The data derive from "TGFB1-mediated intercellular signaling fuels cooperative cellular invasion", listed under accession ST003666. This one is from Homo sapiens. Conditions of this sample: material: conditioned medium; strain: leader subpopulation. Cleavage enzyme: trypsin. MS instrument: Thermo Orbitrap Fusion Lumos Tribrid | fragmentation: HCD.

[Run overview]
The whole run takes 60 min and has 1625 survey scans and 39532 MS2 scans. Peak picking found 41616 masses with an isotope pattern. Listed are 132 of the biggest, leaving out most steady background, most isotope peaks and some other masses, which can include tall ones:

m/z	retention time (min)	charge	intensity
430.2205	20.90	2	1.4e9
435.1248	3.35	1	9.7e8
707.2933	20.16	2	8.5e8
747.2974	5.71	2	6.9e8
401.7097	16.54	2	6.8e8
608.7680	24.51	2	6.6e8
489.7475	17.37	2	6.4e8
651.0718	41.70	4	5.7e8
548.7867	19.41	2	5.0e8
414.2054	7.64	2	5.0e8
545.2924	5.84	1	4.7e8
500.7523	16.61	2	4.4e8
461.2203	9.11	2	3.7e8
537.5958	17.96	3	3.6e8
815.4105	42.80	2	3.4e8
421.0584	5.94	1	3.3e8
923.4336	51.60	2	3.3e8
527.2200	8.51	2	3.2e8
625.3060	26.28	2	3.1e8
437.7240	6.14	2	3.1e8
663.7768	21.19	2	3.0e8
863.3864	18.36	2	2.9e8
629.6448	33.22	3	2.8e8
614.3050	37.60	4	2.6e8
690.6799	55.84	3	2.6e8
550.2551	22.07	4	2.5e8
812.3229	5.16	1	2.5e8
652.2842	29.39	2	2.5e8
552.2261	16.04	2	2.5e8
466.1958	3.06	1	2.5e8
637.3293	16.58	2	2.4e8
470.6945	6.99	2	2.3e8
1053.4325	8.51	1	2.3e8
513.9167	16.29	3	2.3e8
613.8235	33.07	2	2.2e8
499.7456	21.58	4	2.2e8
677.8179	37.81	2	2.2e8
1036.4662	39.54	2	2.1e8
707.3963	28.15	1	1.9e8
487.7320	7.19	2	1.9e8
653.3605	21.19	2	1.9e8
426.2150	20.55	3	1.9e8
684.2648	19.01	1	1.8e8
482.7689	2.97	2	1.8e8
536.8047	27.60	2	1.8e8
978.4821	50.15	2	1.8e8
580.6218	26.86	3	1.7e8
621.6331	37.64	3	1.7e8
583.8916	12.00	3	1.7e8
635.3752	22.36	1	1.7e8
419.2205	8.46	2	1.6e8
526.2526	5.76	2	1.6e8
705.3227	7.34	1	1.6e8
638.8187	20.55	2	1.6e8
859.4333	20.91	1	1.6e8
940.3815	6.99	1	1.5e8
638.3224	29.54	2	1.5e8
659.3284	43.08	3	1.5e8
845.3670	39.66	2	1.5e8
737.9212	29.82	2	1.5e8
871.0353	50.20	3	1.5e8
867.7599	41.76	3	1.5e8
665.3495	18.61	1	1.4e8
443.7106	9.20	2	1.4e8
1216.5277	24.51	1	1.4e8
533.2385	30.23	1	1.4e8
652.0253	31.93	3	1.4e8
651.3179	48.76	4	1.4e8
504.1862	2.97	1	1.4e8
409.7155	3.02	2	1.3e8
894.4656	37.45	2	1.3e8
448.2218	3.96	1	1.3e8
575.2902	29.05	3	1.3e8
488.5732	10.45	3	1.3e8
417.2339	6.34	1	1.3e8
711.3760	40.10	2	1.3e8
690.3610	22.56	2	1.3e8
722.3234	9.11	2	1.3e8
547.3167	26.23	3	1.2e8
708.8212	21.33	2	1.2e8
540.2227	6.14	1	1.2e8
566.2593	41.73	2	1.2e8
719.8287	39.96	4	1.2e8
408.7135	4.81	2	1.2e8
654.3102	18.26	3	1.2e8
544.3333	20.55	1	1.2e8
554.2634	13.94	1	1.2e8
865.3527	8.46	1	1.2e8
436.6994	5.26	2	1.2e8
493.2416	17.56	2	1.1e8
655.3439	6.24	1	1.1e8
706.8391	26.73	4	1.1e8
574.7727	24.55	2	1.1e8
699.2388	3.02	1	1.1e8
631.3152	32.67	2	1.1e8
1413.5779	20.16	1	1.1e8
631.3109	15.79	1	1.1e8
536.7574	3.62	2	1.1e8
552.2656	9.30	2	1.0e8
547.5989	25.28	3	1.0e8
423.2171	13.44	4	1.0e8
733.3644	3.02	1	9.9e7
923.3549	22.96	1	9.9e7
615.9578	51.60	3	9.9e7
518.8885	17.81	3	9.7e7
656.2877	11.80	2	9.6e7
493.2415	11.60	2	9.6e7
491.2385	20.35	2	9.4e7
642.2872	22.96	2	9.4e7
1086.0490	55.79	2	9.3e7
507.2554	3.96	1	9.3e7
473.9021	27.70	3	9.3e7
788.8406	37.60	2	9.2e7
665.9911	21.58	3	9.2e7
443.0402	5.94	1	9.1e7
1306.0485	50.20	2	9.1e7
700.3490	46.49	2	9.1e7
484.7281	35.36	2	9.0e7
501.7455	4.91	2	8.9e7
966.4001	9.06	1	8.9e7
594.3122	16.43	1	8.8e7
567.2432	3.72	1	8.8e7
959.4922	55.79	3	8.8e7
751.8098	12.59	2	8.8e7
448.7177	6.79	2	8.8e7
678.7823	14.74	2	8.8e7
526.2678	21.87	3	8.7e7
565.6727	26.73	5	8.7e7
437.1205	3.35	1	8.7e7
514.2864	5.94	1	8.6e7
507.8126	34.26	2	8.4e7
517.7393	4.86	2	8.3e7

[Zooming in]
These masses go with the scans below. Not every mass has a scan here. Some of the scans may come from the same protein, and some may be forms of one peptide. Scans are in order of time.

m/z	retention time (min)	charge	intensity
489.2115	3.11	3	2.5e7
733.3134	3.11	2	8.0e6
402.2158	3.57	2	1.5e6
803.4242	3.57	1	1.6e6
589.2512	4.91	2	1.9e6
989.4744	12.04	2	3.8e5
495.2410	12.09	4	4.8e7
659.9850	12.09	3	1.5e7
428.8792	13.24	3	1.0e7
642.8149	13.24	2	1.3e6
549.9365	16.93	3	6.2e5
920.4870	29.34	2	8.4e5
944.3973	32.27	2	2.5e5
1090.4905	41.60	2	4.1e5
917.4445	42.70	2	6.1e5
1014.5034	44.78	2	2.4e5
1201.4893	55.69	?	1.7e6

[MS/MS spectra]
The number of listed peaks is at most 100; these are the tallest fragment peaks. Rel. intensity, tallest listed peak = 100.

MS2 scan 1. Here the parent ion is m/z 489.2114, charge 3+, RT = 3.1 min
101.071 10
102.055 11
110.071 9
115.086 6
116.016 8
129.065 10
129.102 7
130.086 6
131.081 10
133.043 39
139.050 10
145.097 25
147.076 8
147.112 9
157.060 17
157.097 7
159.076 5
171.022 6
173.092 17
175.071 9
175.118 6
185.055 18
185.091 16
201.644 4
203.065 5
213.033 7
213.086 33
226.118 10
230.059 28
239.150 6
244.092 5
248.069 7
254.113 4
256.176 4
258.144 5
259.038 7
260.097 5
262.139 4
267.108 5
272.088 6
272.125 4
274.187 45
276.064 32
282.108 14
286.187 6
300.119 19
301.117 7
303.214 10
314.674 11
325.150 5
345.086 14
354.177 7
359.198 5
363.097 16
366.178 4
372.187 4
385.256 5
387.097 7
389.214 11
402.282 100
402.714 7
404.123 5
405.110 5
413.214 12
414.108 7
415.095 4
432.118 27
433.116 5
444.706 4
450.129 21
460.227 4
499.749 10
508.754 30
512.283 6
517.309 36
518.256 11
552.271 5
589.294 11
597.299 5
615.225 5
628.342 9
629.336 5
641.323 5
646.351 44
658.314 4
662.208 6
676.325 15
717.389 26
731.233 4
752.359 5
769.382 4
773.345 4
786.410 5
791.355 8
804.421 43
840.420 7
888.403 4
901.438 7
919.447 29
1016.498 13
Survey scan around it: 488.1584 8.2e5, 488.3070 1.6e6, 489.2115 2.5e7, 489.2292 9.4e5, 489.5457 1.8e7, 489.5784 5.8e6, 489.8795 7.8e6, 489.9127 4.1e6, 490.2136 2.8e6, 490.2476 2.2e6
Assigned peaks: {"102.055": "Imm-E", "129.102": "y1-18", "130.086": "y1-17", "131.081": "SA-28 internal", "133.043": "a1", "147.076": "SS-28 internal", "147.112": "y1", "157.060": "SS-18 internal", "157.097": "SP-28 internal", "159.076": "SA internal", "175.071": "SS internal", "185.055": "DS-18 internal", "185.091": "SP internal", "201.644": "y3^2", "203.065": "DS internal", "213.086": "PD internal", "248.069": "a2", "254.113": "SSP-18 internal", "256.176": "VR internal", "272.125": "SSP internal", "276.064": "b2", "282.108": "SPD-18 internal", "286.187": "y2-17", "300.119": "SPD internal", "303.214": "y2", "314.674": "y5-18^2", "345.086": "b3-18", "359.198": "y6^2", "363.097": "b3", "385.256": "y3-17", "402.282": "y3", "402.714": "y7^2", "432.118": "b4-18", "450.129": "b4", "460.227": "y8^2", "499.749": "y9-18^2", "508.754": "y9^2", "517.309": "y4", "552.271": "y10^2", "615.225": "PDSAED internal", "628.342": "y5-18", "646.351": "y5", "662.208": "b6", "717.389": "y6", "731.233": "b7-18", "786.410": "y7-18", "804.421": "y7", "901.438": "y8-18", "919.447": "y8", "1016.498": "y9"}
Candidates: {"C[Carbamidomethyl]DSSPDSAEDVRK": 0.99}
Protein: Alpha-2-HS-glycoprotein (AHSG, P12763, Bos taurus), a common contaminant

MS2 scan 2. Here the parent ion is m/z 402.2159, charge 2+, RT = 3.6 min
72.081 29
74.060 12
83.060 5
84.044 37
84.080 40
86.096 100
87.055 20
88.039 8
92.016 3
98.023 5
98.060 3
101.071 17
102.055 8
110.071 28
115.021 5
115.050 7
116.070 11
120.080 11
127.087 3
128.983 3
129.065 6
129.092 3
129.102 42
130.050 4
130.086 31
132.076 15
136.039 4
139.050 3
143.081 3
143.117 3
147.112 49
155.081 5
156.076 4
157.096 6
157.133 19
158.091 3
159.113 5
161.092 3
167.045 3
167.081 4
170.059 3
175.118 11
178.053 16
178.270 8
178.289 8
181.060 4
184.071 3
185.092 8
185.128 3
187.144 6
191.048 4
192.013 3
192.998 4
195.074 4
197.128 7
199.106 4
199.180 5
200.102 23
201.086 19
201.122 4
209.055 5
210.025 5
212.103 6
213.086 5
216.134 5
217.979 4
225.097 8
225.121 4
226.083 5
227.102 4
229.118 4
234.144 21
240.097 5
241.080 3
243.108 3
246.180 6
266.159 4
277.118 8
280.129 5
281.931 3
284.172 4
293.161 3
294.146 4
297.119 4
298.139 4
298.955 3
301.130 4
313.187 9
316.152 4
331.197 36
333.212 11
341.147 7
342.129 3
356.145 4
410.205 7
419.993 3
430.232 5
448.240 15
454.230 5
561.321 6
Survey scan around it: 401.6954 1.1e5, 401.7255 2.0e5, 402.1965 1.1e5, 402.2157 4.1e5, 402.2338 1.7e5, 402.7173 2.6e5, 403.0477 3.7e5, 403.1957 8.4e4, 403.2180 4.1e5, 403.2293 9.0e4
Assigned peaks: {"72.081": "Imm-V", "84.044": "Imm-Q-17", "84.080": "Imm-K-17", "86.096": "Imm-L/I", "87.055": "a1", "88.039": "Imm-D", "101.071": "Imm-Q", "129.102": "y1-18", "130.086": "y1-17", "147.112": "y1", "225.097": "b2-18", "226.083": "b2-17", "243.108": "b2", "246.180": "y2", "298.139": "IDS-18 internal", "316.152": "IDS internal", "333.212": "y3", "430.232": "y4-18", "448.240": "y4", "561.321": "y5"}
Candidates: {"NQIDSVK": 0.95}
Protein: Alpha-2-HS-glycoprotein (AHSG, P12763, Bos taurus), a common contaminant

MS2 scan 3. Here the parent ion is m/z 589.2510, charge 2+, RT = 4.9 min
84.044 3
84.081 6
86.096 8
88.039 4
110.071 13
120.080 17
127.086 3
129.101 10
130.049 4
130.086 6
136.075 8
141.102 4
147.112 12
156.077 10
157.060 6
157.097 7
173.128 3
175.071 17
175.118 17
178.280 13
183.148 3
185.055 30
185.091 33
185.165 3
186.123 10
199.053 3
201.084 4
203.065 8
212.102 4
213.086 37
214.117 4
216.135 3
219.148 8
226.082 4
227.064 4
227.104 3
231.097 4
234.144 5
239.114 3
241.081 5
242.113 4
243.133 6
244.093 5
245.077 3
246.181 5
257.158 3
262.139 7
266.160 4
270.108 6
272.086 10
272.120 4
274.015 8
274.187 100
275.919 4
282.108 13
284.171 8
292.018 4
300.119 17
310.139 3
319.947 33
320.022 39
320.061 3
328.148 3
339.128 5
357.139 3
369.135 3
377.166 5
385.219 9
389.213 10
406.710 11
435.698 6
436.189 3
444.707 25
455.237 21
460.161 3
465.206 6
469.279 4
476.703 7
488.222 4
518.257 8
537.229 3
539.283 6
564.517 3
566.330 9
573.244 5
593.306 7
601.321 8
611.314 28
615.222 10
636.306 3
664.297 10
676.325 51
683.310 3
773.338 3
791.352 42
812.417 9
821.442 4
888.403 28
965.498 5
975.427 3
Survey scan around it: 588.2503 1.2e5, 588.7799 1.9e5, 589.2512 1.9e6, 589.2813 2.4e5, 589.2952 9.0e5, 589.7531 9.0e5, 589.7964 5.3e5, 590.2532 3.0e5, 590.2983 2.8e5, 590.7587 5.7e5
Assigned peaks: {"84.044": "Imm-E-18", "88.039": "a1", "175.071": "a2", "175.118": "y1", "185.055": "b2-18", "203.065": "b2", "257.158": "y2-17", "272.086": "b3-18", "274.187": "y2", "282.108": "SPD-18 internal", "300.119": "SPD internal", "369.135": "b4-18", "389.213": "y3", "435.698": "y8-18^2", "436.189": "y8-17^2", "444.707": "y8^2", "488.222": "y9^2", "518.257": "y4", "615.222": "PDSAED internal", "676.325": "y6", "773.338": "y7-18", "791.352": "y7", "888.403": "y8", "975.427": "y9"}
Candidates: {"DSSPDSAEDVR": 0.99}
Protein: Alpha-2-HS-glycoprotein (AHSG, P12763, Bos taurus), a common contaminant

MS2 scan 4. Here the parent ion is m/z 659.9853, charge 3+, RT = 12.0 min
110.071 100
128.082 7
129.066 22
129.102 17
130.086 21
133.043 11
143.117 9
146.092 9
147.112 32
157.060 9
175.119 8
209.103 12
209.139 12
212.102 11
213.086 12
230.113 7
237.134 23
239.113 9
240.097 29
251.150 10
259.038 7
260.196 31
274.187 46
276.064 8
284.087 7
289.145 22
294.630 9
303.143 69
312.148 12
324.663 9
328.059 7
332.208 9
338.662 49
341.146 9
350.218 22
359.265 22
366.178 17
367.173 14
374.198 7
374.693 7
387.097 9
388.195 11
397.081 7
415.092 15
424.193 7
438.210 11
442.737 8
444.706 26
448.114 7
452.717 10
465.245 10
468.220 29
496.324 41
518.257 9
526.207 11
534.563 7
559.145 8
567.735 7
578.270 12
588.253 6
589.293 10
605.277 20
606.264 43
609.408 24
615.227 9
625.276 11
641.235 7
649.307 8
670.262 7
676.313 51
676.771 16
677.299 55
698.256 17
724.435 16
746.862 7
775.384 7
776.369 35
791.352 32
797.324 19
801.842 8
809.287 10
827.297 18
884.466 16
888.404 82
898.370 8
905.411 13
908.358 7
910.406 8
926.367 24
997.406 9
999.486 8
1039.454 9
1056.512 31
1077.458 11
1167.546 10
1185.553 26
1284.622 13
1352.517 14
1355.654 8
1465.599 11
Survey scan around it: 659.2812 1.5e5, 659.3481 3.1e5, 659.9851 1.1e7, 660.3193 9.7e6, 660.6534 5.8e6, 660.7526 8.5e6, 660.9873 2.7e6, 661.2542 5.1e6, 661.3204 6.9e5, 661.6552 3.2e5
Assigned peaks: {"110.071": "Imm-H", "129.102": "y1-18", "130.086": "y1-17", "133.043": "Imm-C(cam)", "147.112": "y1", "209.103": "HA internal", "209.139": "HV-28 internal", "212.102": "QT-18 internal", "230.113": "QT internal", "237.134": "HV internal", "239.113": "b2-18", "240.097": "b2-17", "251.150": "IH internal", "260.196": "y2", "276.064": "DC[Carbamidomethyl] internal", "303.143": "b5-18^2", "312.148": "b5^2", "338.662": "b6-18^2", "341.146": "b3-17", "350.218": "IHV internal", "359.265": "y3", "366.178": "DIH internal", "367.173": "TQH internal", "388.195": "b7-18^2", "438.210": "TQHA internal", "442.737": "y7^2", "448.114": "GDC[Carbamidomethyl]D internal", "452.717": "b8-18^2", "465.245": "DIHV internal", "468.220": "b4-18", "496.324": "y4", "526.207": "C[Carbamidomethyl]DIH internal", "605.277": "b5-18", "606.264": "b5-17", "609.408": "y5", "676.313": "b6-18", "677.299": "b6-17", "724.435": "y6", "746.862": "y13^2", "775.384": "b7-18", "776.369": "b7-17", "884.466": "y7", "905.411": "b8-17", "999.486": "y8", "1056.512": "y9", "1077.458": "b10-17", "1167.546": "y10-18", "1185.553": "y10", "1284.622": "y11", "1352.517": "b12-17", "1355.654": "y12", "1465.599": "b13-17"}
Candidates: {"QQTQHAVEGDC[Carbamidomethyl]DIHVLK": 0.99}
Protein: Alpha-2-HS-glycoprotein (AHSG, P12763, Bos taurus), a common contaminant

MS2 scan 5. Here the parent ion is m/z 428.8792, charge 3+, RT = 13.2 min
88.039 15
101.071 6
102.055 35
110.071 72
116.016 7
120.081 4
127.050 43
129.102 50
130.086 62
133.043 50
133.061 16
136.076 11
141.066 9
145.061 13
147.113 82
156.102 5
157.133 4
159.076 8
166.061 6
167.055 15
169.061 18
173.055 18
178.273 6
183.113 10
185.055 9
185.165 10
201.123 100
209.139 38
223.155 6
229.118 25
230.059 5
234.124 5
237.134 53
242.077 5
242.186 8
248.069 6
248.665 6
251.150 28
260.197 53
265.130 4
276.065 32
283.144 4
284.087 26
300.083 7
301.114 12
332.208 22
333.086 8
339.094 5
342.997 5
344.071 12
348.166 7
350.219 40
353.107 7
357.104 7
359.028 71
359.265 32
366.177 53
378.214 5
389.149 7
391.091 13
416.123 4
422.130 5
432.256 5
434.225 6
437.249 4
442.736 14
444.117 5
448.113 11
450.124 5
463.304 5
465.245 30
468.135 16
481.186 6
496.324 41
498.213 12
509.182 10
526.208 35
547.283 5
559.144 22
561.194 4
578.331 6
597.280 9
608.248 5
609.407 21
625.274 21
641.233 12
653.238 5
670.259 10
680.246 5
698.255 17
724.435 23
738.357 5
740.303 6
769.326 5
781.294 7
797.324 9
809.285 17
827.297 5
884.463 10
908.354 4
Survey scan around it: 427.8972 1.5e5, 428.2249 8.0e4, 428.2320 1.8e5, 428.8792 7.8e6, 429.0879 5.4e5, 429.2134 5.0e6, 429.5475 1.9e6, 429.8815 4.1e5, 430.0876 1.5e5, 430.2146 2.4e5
Compared with scan 4, this peptide measures about 693.32 Da lighter. The peaks in common include that scan's y1, y2, y3, y4, y5, y6, y7 and y7^2.
Assigned peaks: {"88.039": "Imm-D", "102.055": "Imm-E", "110.071": "Imm-H", "129.102": "y1-18", "130.086": "y1-17", "133.043": "Imm-C(cam)", "147.113": "y1", "201.123": "a2", "229.118": "b2", "242.186": "y2-18", "248.665": "y4^2", "260.197": "y2", "333.086": "GDC[Carbamidomethyl] internal", "350.219": "IHV internal", "359.265": "y3", "366.177": "DIH internal", "389.149": "C[Carbamidomethyl]DI internal", "391.091": "DC[Carbamidomethyl]D internal", "434.225": "y7-17^2", "442.736": "y7^2", "448.113": "GDC[Carbamidomethyl]D internal", "463.304": "IHVL internal", "465.245": "DIHV internal", "496.324": "y4", "526.208": "C[Carbamidomethyl]DIH internal", "561.194": "b5", "609.407": "y5", "724.435": "y6", "884.463": "y7", "908.354": "b8-18"}
Candidates: {"VEGDC[Carbamidomethyl]DIHVLK": 0.99}
Protein: Alpha-2-HS-glycoprotein (AHSG, P12763, Bos taurus), a common contaminant

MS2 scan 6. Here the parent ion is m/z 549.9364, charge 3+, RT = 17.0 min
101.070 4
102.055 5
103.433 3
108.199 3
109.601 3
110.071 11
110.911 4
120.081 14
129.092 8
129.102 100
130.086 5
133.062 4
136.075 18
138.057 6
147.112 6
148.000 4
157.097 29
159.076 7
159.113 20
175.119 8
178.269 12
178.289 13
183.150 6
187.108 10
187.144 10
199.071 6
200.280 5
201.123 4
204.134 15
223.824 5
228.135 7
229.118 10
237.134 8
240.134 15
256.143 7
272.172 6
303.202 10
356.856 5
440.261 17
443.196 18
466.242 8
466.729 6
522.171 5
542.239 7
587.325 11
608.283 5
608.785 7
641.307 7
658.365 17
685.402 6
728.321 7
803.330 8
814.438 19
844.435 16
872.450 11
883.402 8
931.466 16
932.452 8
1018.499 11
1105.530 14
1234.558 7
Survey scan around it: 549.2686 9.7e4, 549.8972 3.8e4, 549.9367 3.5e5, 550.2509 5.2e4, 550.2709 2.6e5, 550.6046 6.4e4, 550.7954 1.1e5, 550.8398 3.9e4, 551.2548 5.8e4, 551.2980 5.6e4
Assigned peaks: {"102.055": "Imm-E", "110.071": "Imm-H", "120.081": "Imm-F", "129.102": "a2", "130.086": "y1-17", "147.112": "y1", "157.097": "b2", "159.076": "AS internal", "187.108": "y2-17", "201.123": "VE-28 internal", "204.134": "y2", "228.135": "b3", "229.118": "VE internal", "237.134": "HV internal", "303.202": "y3", "440.261": "y4", "466.242": "y9^2", "587.325": "y5", "608.785": "y12-18^2", "658.365": "y6", "844.435": "y8", "931.466": "y9", "1018.499": "y10", "1105.530": "y11", "1234.558": "y12"}
Candidates: {"GVASVESSSGEAFHVGK": 0.99}
Protein: Alpha-2-HS-glycoprotein (AHSG, P12763, Bos taurus), a common contaminant

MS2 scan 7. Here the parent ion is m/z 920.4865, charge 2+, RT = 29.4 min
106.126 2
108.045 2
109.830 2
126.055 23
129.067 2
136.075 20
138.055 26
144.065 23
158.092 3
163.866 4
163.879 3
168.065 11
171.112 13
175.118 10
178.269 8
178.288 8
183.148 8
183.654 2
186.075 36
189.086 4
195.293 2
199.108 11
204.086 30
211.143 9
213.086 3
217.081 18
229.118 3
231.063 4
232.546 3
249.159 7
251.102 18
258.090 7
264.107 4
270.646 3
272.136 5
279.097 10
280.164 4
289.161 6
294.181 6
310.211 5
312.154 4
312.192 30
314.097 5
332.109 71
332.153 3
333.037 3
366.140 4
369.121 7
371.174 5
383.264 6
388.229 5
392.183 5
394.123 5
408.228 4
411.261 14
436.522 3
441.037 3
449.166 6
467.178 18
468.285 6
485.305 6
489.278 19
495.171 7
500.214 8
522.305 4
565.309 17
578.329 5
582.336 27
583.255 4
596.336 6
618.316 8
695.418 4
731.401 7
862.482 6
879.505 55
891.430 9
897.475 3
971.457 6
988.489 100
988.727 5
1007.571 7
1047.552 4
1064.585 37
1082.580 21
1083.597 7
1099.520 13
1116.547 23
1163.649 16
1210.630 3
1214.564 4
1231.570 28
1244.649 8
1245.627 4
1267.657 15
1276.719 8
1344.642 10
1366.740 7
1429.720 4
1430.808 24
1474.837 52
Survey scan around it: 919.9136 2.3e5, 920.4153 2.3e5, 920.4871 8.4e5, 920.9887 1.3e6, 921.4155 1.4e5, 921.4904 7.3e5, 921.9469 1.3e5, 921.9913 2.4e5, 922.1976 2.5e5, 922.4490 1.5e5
Assigned peaks: {"138.055": "HexNAc fragment", "144.065": "HexNAc fragment", "158.092": "y1-17", "168.065": "HexNAc-2H2O", "171.112": "a2", "175.118": "y1", "186.075": "HexNAc-H2O", "199.108": "b2", "204.086": "HexNAc", "294.181": "b3-18", "310.211": "PIV internal", "312.192": "b3", "366.140": "HexHexNAc", "383.264": "a4", "408.228": "PGGPV internal", "411.261": "b4", "468.285": "b5", "565.309": "y6-17", "578.329": "b6-18", "582.336": "y6", "596.336": "b6", "695.418": "y7", "862.482": "y9-17", "879.505": "y9", "1007.571": "y10", "1047.552": "y11-17", "1064.585": "y11", "1163.649": "y12", "1276.719": "y13", "1474.837": "Y0"}
Candidates: {"TPIVGQPSIPGGPVR with O-linked sugar of composition HexNAc1Hex1 (+365.132 Da) (unlocalised)": 0.90}
Protein: Alpha-2-HS-glycoprotein (AHSG, P12763, Bos taurus), a common contaminant

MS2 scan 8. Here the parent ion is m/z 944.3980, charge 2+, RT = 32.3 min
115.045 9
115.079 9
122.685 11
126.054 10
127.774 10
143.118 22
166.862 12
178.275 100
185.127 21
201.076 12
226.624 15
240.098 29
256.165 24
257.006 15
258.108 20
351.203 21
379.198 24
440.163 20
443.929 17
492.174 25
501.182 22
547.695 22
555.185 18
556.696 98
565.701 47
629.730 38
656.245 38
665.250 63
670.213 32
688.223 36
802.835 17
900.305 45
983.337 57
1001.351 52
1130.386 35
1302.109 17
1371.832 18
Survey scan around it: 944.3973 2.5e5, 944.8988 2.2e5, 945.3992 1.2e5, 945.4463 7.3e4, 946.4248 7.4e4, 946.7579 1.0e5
Assigned peaks: {"256.165": "AAL internal", "440.163": "b4-18", "555.185": "b5-18", "670.213": "b6-18", "688.223": "b6", "900.305": "b8", "983.337": "b9-18", "1001.351": "b9", "1130.386": "b10"}
Candidates: {"EPAC[Carbamidomethyl]DDPDTEQAALAAVD": 0.60, "anything else": 0.40}
Protein: Alpha-2-HS-glycoprotein (AHSG, P12763, Bos taurus), a common contaminant, if the peptide is right

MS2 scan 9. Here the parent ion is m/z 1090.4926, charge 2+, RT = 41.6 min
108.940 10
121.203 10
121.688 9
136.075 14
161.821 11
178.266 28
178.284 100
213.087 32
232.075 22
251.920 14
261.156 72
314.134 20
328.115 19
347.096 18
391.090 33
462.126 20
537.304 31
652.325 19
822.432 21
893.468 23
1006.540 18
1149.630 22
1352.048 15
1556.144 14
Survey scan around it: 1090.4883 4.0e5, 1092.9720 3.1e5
Assigned peaks: {"136.075": "Imm-Y", "213.087": "DP internal", "232.075": "b2", "261.156": "y2", "314.134": "PDT internal", "347.096": "b3", "391.090": "C[Carbamidomethyl]DD internal", "462.126": "b4", "537.304": "y4", "652.325": "y5", "822.432": "y7", "893.468": "y8", "1006.540": "y9"}
Candidates: {"AC[Carbamidomethyl]DDPDTEQAALAAVDYINK": 0.90}
Protein: Alpha-2-HS-glycoprotein (AHSG, P12763, Bos taurus), a common contaminant

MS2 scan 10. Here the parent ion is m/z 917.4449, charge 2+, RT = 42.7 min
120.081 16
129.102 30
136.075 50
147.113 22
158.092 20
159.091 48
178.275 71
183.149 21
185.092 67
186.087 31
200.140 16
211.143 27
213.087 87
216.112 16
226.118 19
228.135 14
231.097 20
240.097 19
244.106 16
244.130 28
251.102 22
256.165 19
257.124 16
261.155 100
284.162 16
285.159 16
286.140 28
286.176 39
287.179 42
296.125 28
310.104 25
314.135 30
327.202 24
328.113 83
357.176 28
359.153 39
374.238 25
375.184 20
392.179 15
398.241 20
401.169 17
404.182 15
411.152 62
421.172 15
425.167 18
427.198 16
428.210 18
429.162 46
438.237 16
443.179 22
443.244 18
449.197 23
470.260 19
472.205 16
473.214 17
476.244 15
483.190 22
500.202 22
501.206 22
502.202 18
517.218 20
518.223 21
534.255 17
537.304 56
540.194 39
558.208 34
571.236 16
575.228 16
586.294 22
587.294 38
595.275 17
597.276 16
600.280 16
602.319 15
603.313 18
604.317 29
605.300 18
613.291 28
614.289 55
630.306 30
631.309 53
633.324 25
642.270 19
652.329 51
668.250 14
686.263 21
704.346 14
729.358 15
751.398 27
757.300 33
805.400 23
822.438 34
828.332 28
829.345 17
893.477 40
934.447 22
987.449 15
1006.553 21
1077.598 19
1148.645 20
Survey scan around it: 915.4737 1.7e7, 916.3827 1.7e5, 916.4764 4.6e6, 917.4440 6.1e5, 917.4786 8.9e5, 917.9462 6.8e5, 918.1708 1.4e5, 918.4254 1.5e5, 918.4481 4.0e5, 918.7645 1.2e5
Compared with scan 9, the neutral mass is about 346.10 Da lighter. Shared peaks include scan 9's y2, y4, y5, y7, y8 and y9.
Assigned peaks: {"129.102": "y1-18", "136.075": "Imm-Y", "147.113": "y1", "185.092": "a2", "213.087": "b2", "244.130": "y2-17", "256.165": "AAL internal", "261.155": "y2", "286.140": "AVD internal", "296.125": "PDT-18 internal", "310.104": "b3-18", "314.135": "PDT internal", "327.202": "AALA internal", "328.113": "b3", "357.176": "AAVD internal", "359.153": "TEQ internal", "374.238": "y3", "392.179": "DYI internal", "401.169": "a4", "411.152": "b4-18", "429.162": "b4", "438.237": "y8-18^2", "443.179": "PDTE internal", "537.304": "y4", "540.194": "b5-18", "558.208": "b5", "571.236": "PDTEQ internal", "642.270": "PDTEQA internal", "652.329": "y5", "668.250": "b6-18", "686.263": "b6", "751.398": "y6", "757.300": "b7", "805.400": "y7-17", "822.438": "y7", "828.332": "b8", "893.477": "y8", "1006.553": "y9", "1077.598": "y10", "1148.645": "y11"}
Candidates: {"DPDTEQAALAAVDYINK": 0.99}
Protein: Alpha-2-HS-glycoprotein (AHSG, P12763, Bos taurus), a common contaminant

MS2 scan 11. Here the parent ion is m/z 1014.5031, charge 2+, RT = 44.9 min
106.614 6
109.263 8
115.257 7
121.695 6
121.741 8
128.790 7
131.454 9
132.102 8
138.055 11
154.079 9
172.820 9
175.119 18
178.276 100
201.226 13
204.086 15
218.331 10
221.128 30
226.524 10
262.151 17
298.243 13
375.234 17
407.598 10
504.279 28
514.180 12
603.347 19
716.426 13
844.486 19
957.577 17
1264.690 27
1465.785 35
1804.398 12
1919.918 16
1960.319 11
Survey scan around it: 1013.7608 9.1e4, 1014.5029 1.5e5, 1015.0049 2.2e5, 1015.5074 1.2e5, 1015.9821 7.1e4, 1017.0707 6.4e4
Assigned peaks: {"175.119": "y1", "221.128": "a2", "262.151": "y2", "375.234": "y3", "504.279": "y4", "603.347": "y5", "716.426": "y6", "844.486": "y7", "957.577": "y8", "1264.690": "y11", "1465.785": "y13"}
Candidates: {"TFNAESNGSYLQLVEISR": 0.99}
Protein: Alpha-2-HS-glycoprotein (AHSG, P12763, Bos taurus), a common contaminant

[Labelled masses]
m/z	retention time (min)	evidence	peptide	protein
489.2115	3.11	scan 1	C[Carbamidomethyl]DSSPDSAEDVRK	AHSG of Bos taurus, a contaminant
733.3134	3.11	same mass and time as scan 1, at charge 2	C[Carbamidomethyl]DSSPDSAEDVRK	AHSG of Bos taurus, a contaminant
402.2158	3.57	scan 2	NQIDSVK	AHSG of Bos taurus, a contaminant
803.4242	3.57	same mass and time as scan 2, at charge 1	NQIDSVK	AHSG of Bos taurus, a contaminant
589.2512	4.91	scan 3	DSSPDSAEDVR	AHSG of Bos taurus, a contaminant
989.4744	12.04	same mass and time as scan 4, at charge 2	QQTQHAVEGDC[Carbamidomethyl]DIHVLK	AHSG of Bos taurus, a contaminant
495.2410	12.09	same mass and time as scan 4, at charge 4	QQTQHAVEGDC[Carbamidomethyl]DIHVLK	AHSG of Bos taurus, a contaminant
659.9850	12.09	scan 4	QQTQHAVEGDC[Carbamidomethyl]DIHVLK	AHSG of Bos taurus, a contaminant
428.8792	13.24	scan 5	VEGDC[Carbamidomethyl]DIHVLK	AHSG of Bos taurus, a contaminant
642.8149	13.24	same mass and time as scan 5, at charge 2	VEGDC[Carbamidomethyl]DIHVLK	AHSG of Bos taurus, a contaminant
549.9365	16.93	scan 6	GVASVESSSGEAFHVGK	AHSG of Bos taurus, a contaminant
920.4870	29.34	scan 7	TPIVGQPSIPGGPVR with O-linked sugar of composition HexNAc1Hex1 (+365.132 Da) (unlocalised)	AHSG of Bos taurus, a contaminant
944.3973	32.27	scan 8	EPAC[Carbamidomethyl]DDPDTEQAALAAVD (uncertain)	AHSG of Bos taurus, a contaminant, if the peptide is right
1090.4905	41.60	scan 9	AC[Carbamidomethyl]DDPDTEQAALAAVDYINK	AHSG of Bos taurus, a contaminant
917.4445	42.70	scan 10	DPDTEQAALAAVDYINK	AHSG of Bos taurus, a contaminant
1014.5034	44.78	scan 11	TFNAESNGSYLQLVEISR	AHSG of Bos taurus, a contaminant
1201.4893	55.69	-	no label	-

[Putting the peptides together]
- Scans 1, 2, 3, 4, 5, 6, 7, 9, 10 and 11: 10 peptides of Alpha-2-HS-glycoprotein (AHSG, P12763, Bos taurus), a common contaminant. These scans cover residues 31-50, 61-67, 104-120, 132-144, 170-187 and 317-348 of its 359 residues. Scan 8 may belong here too.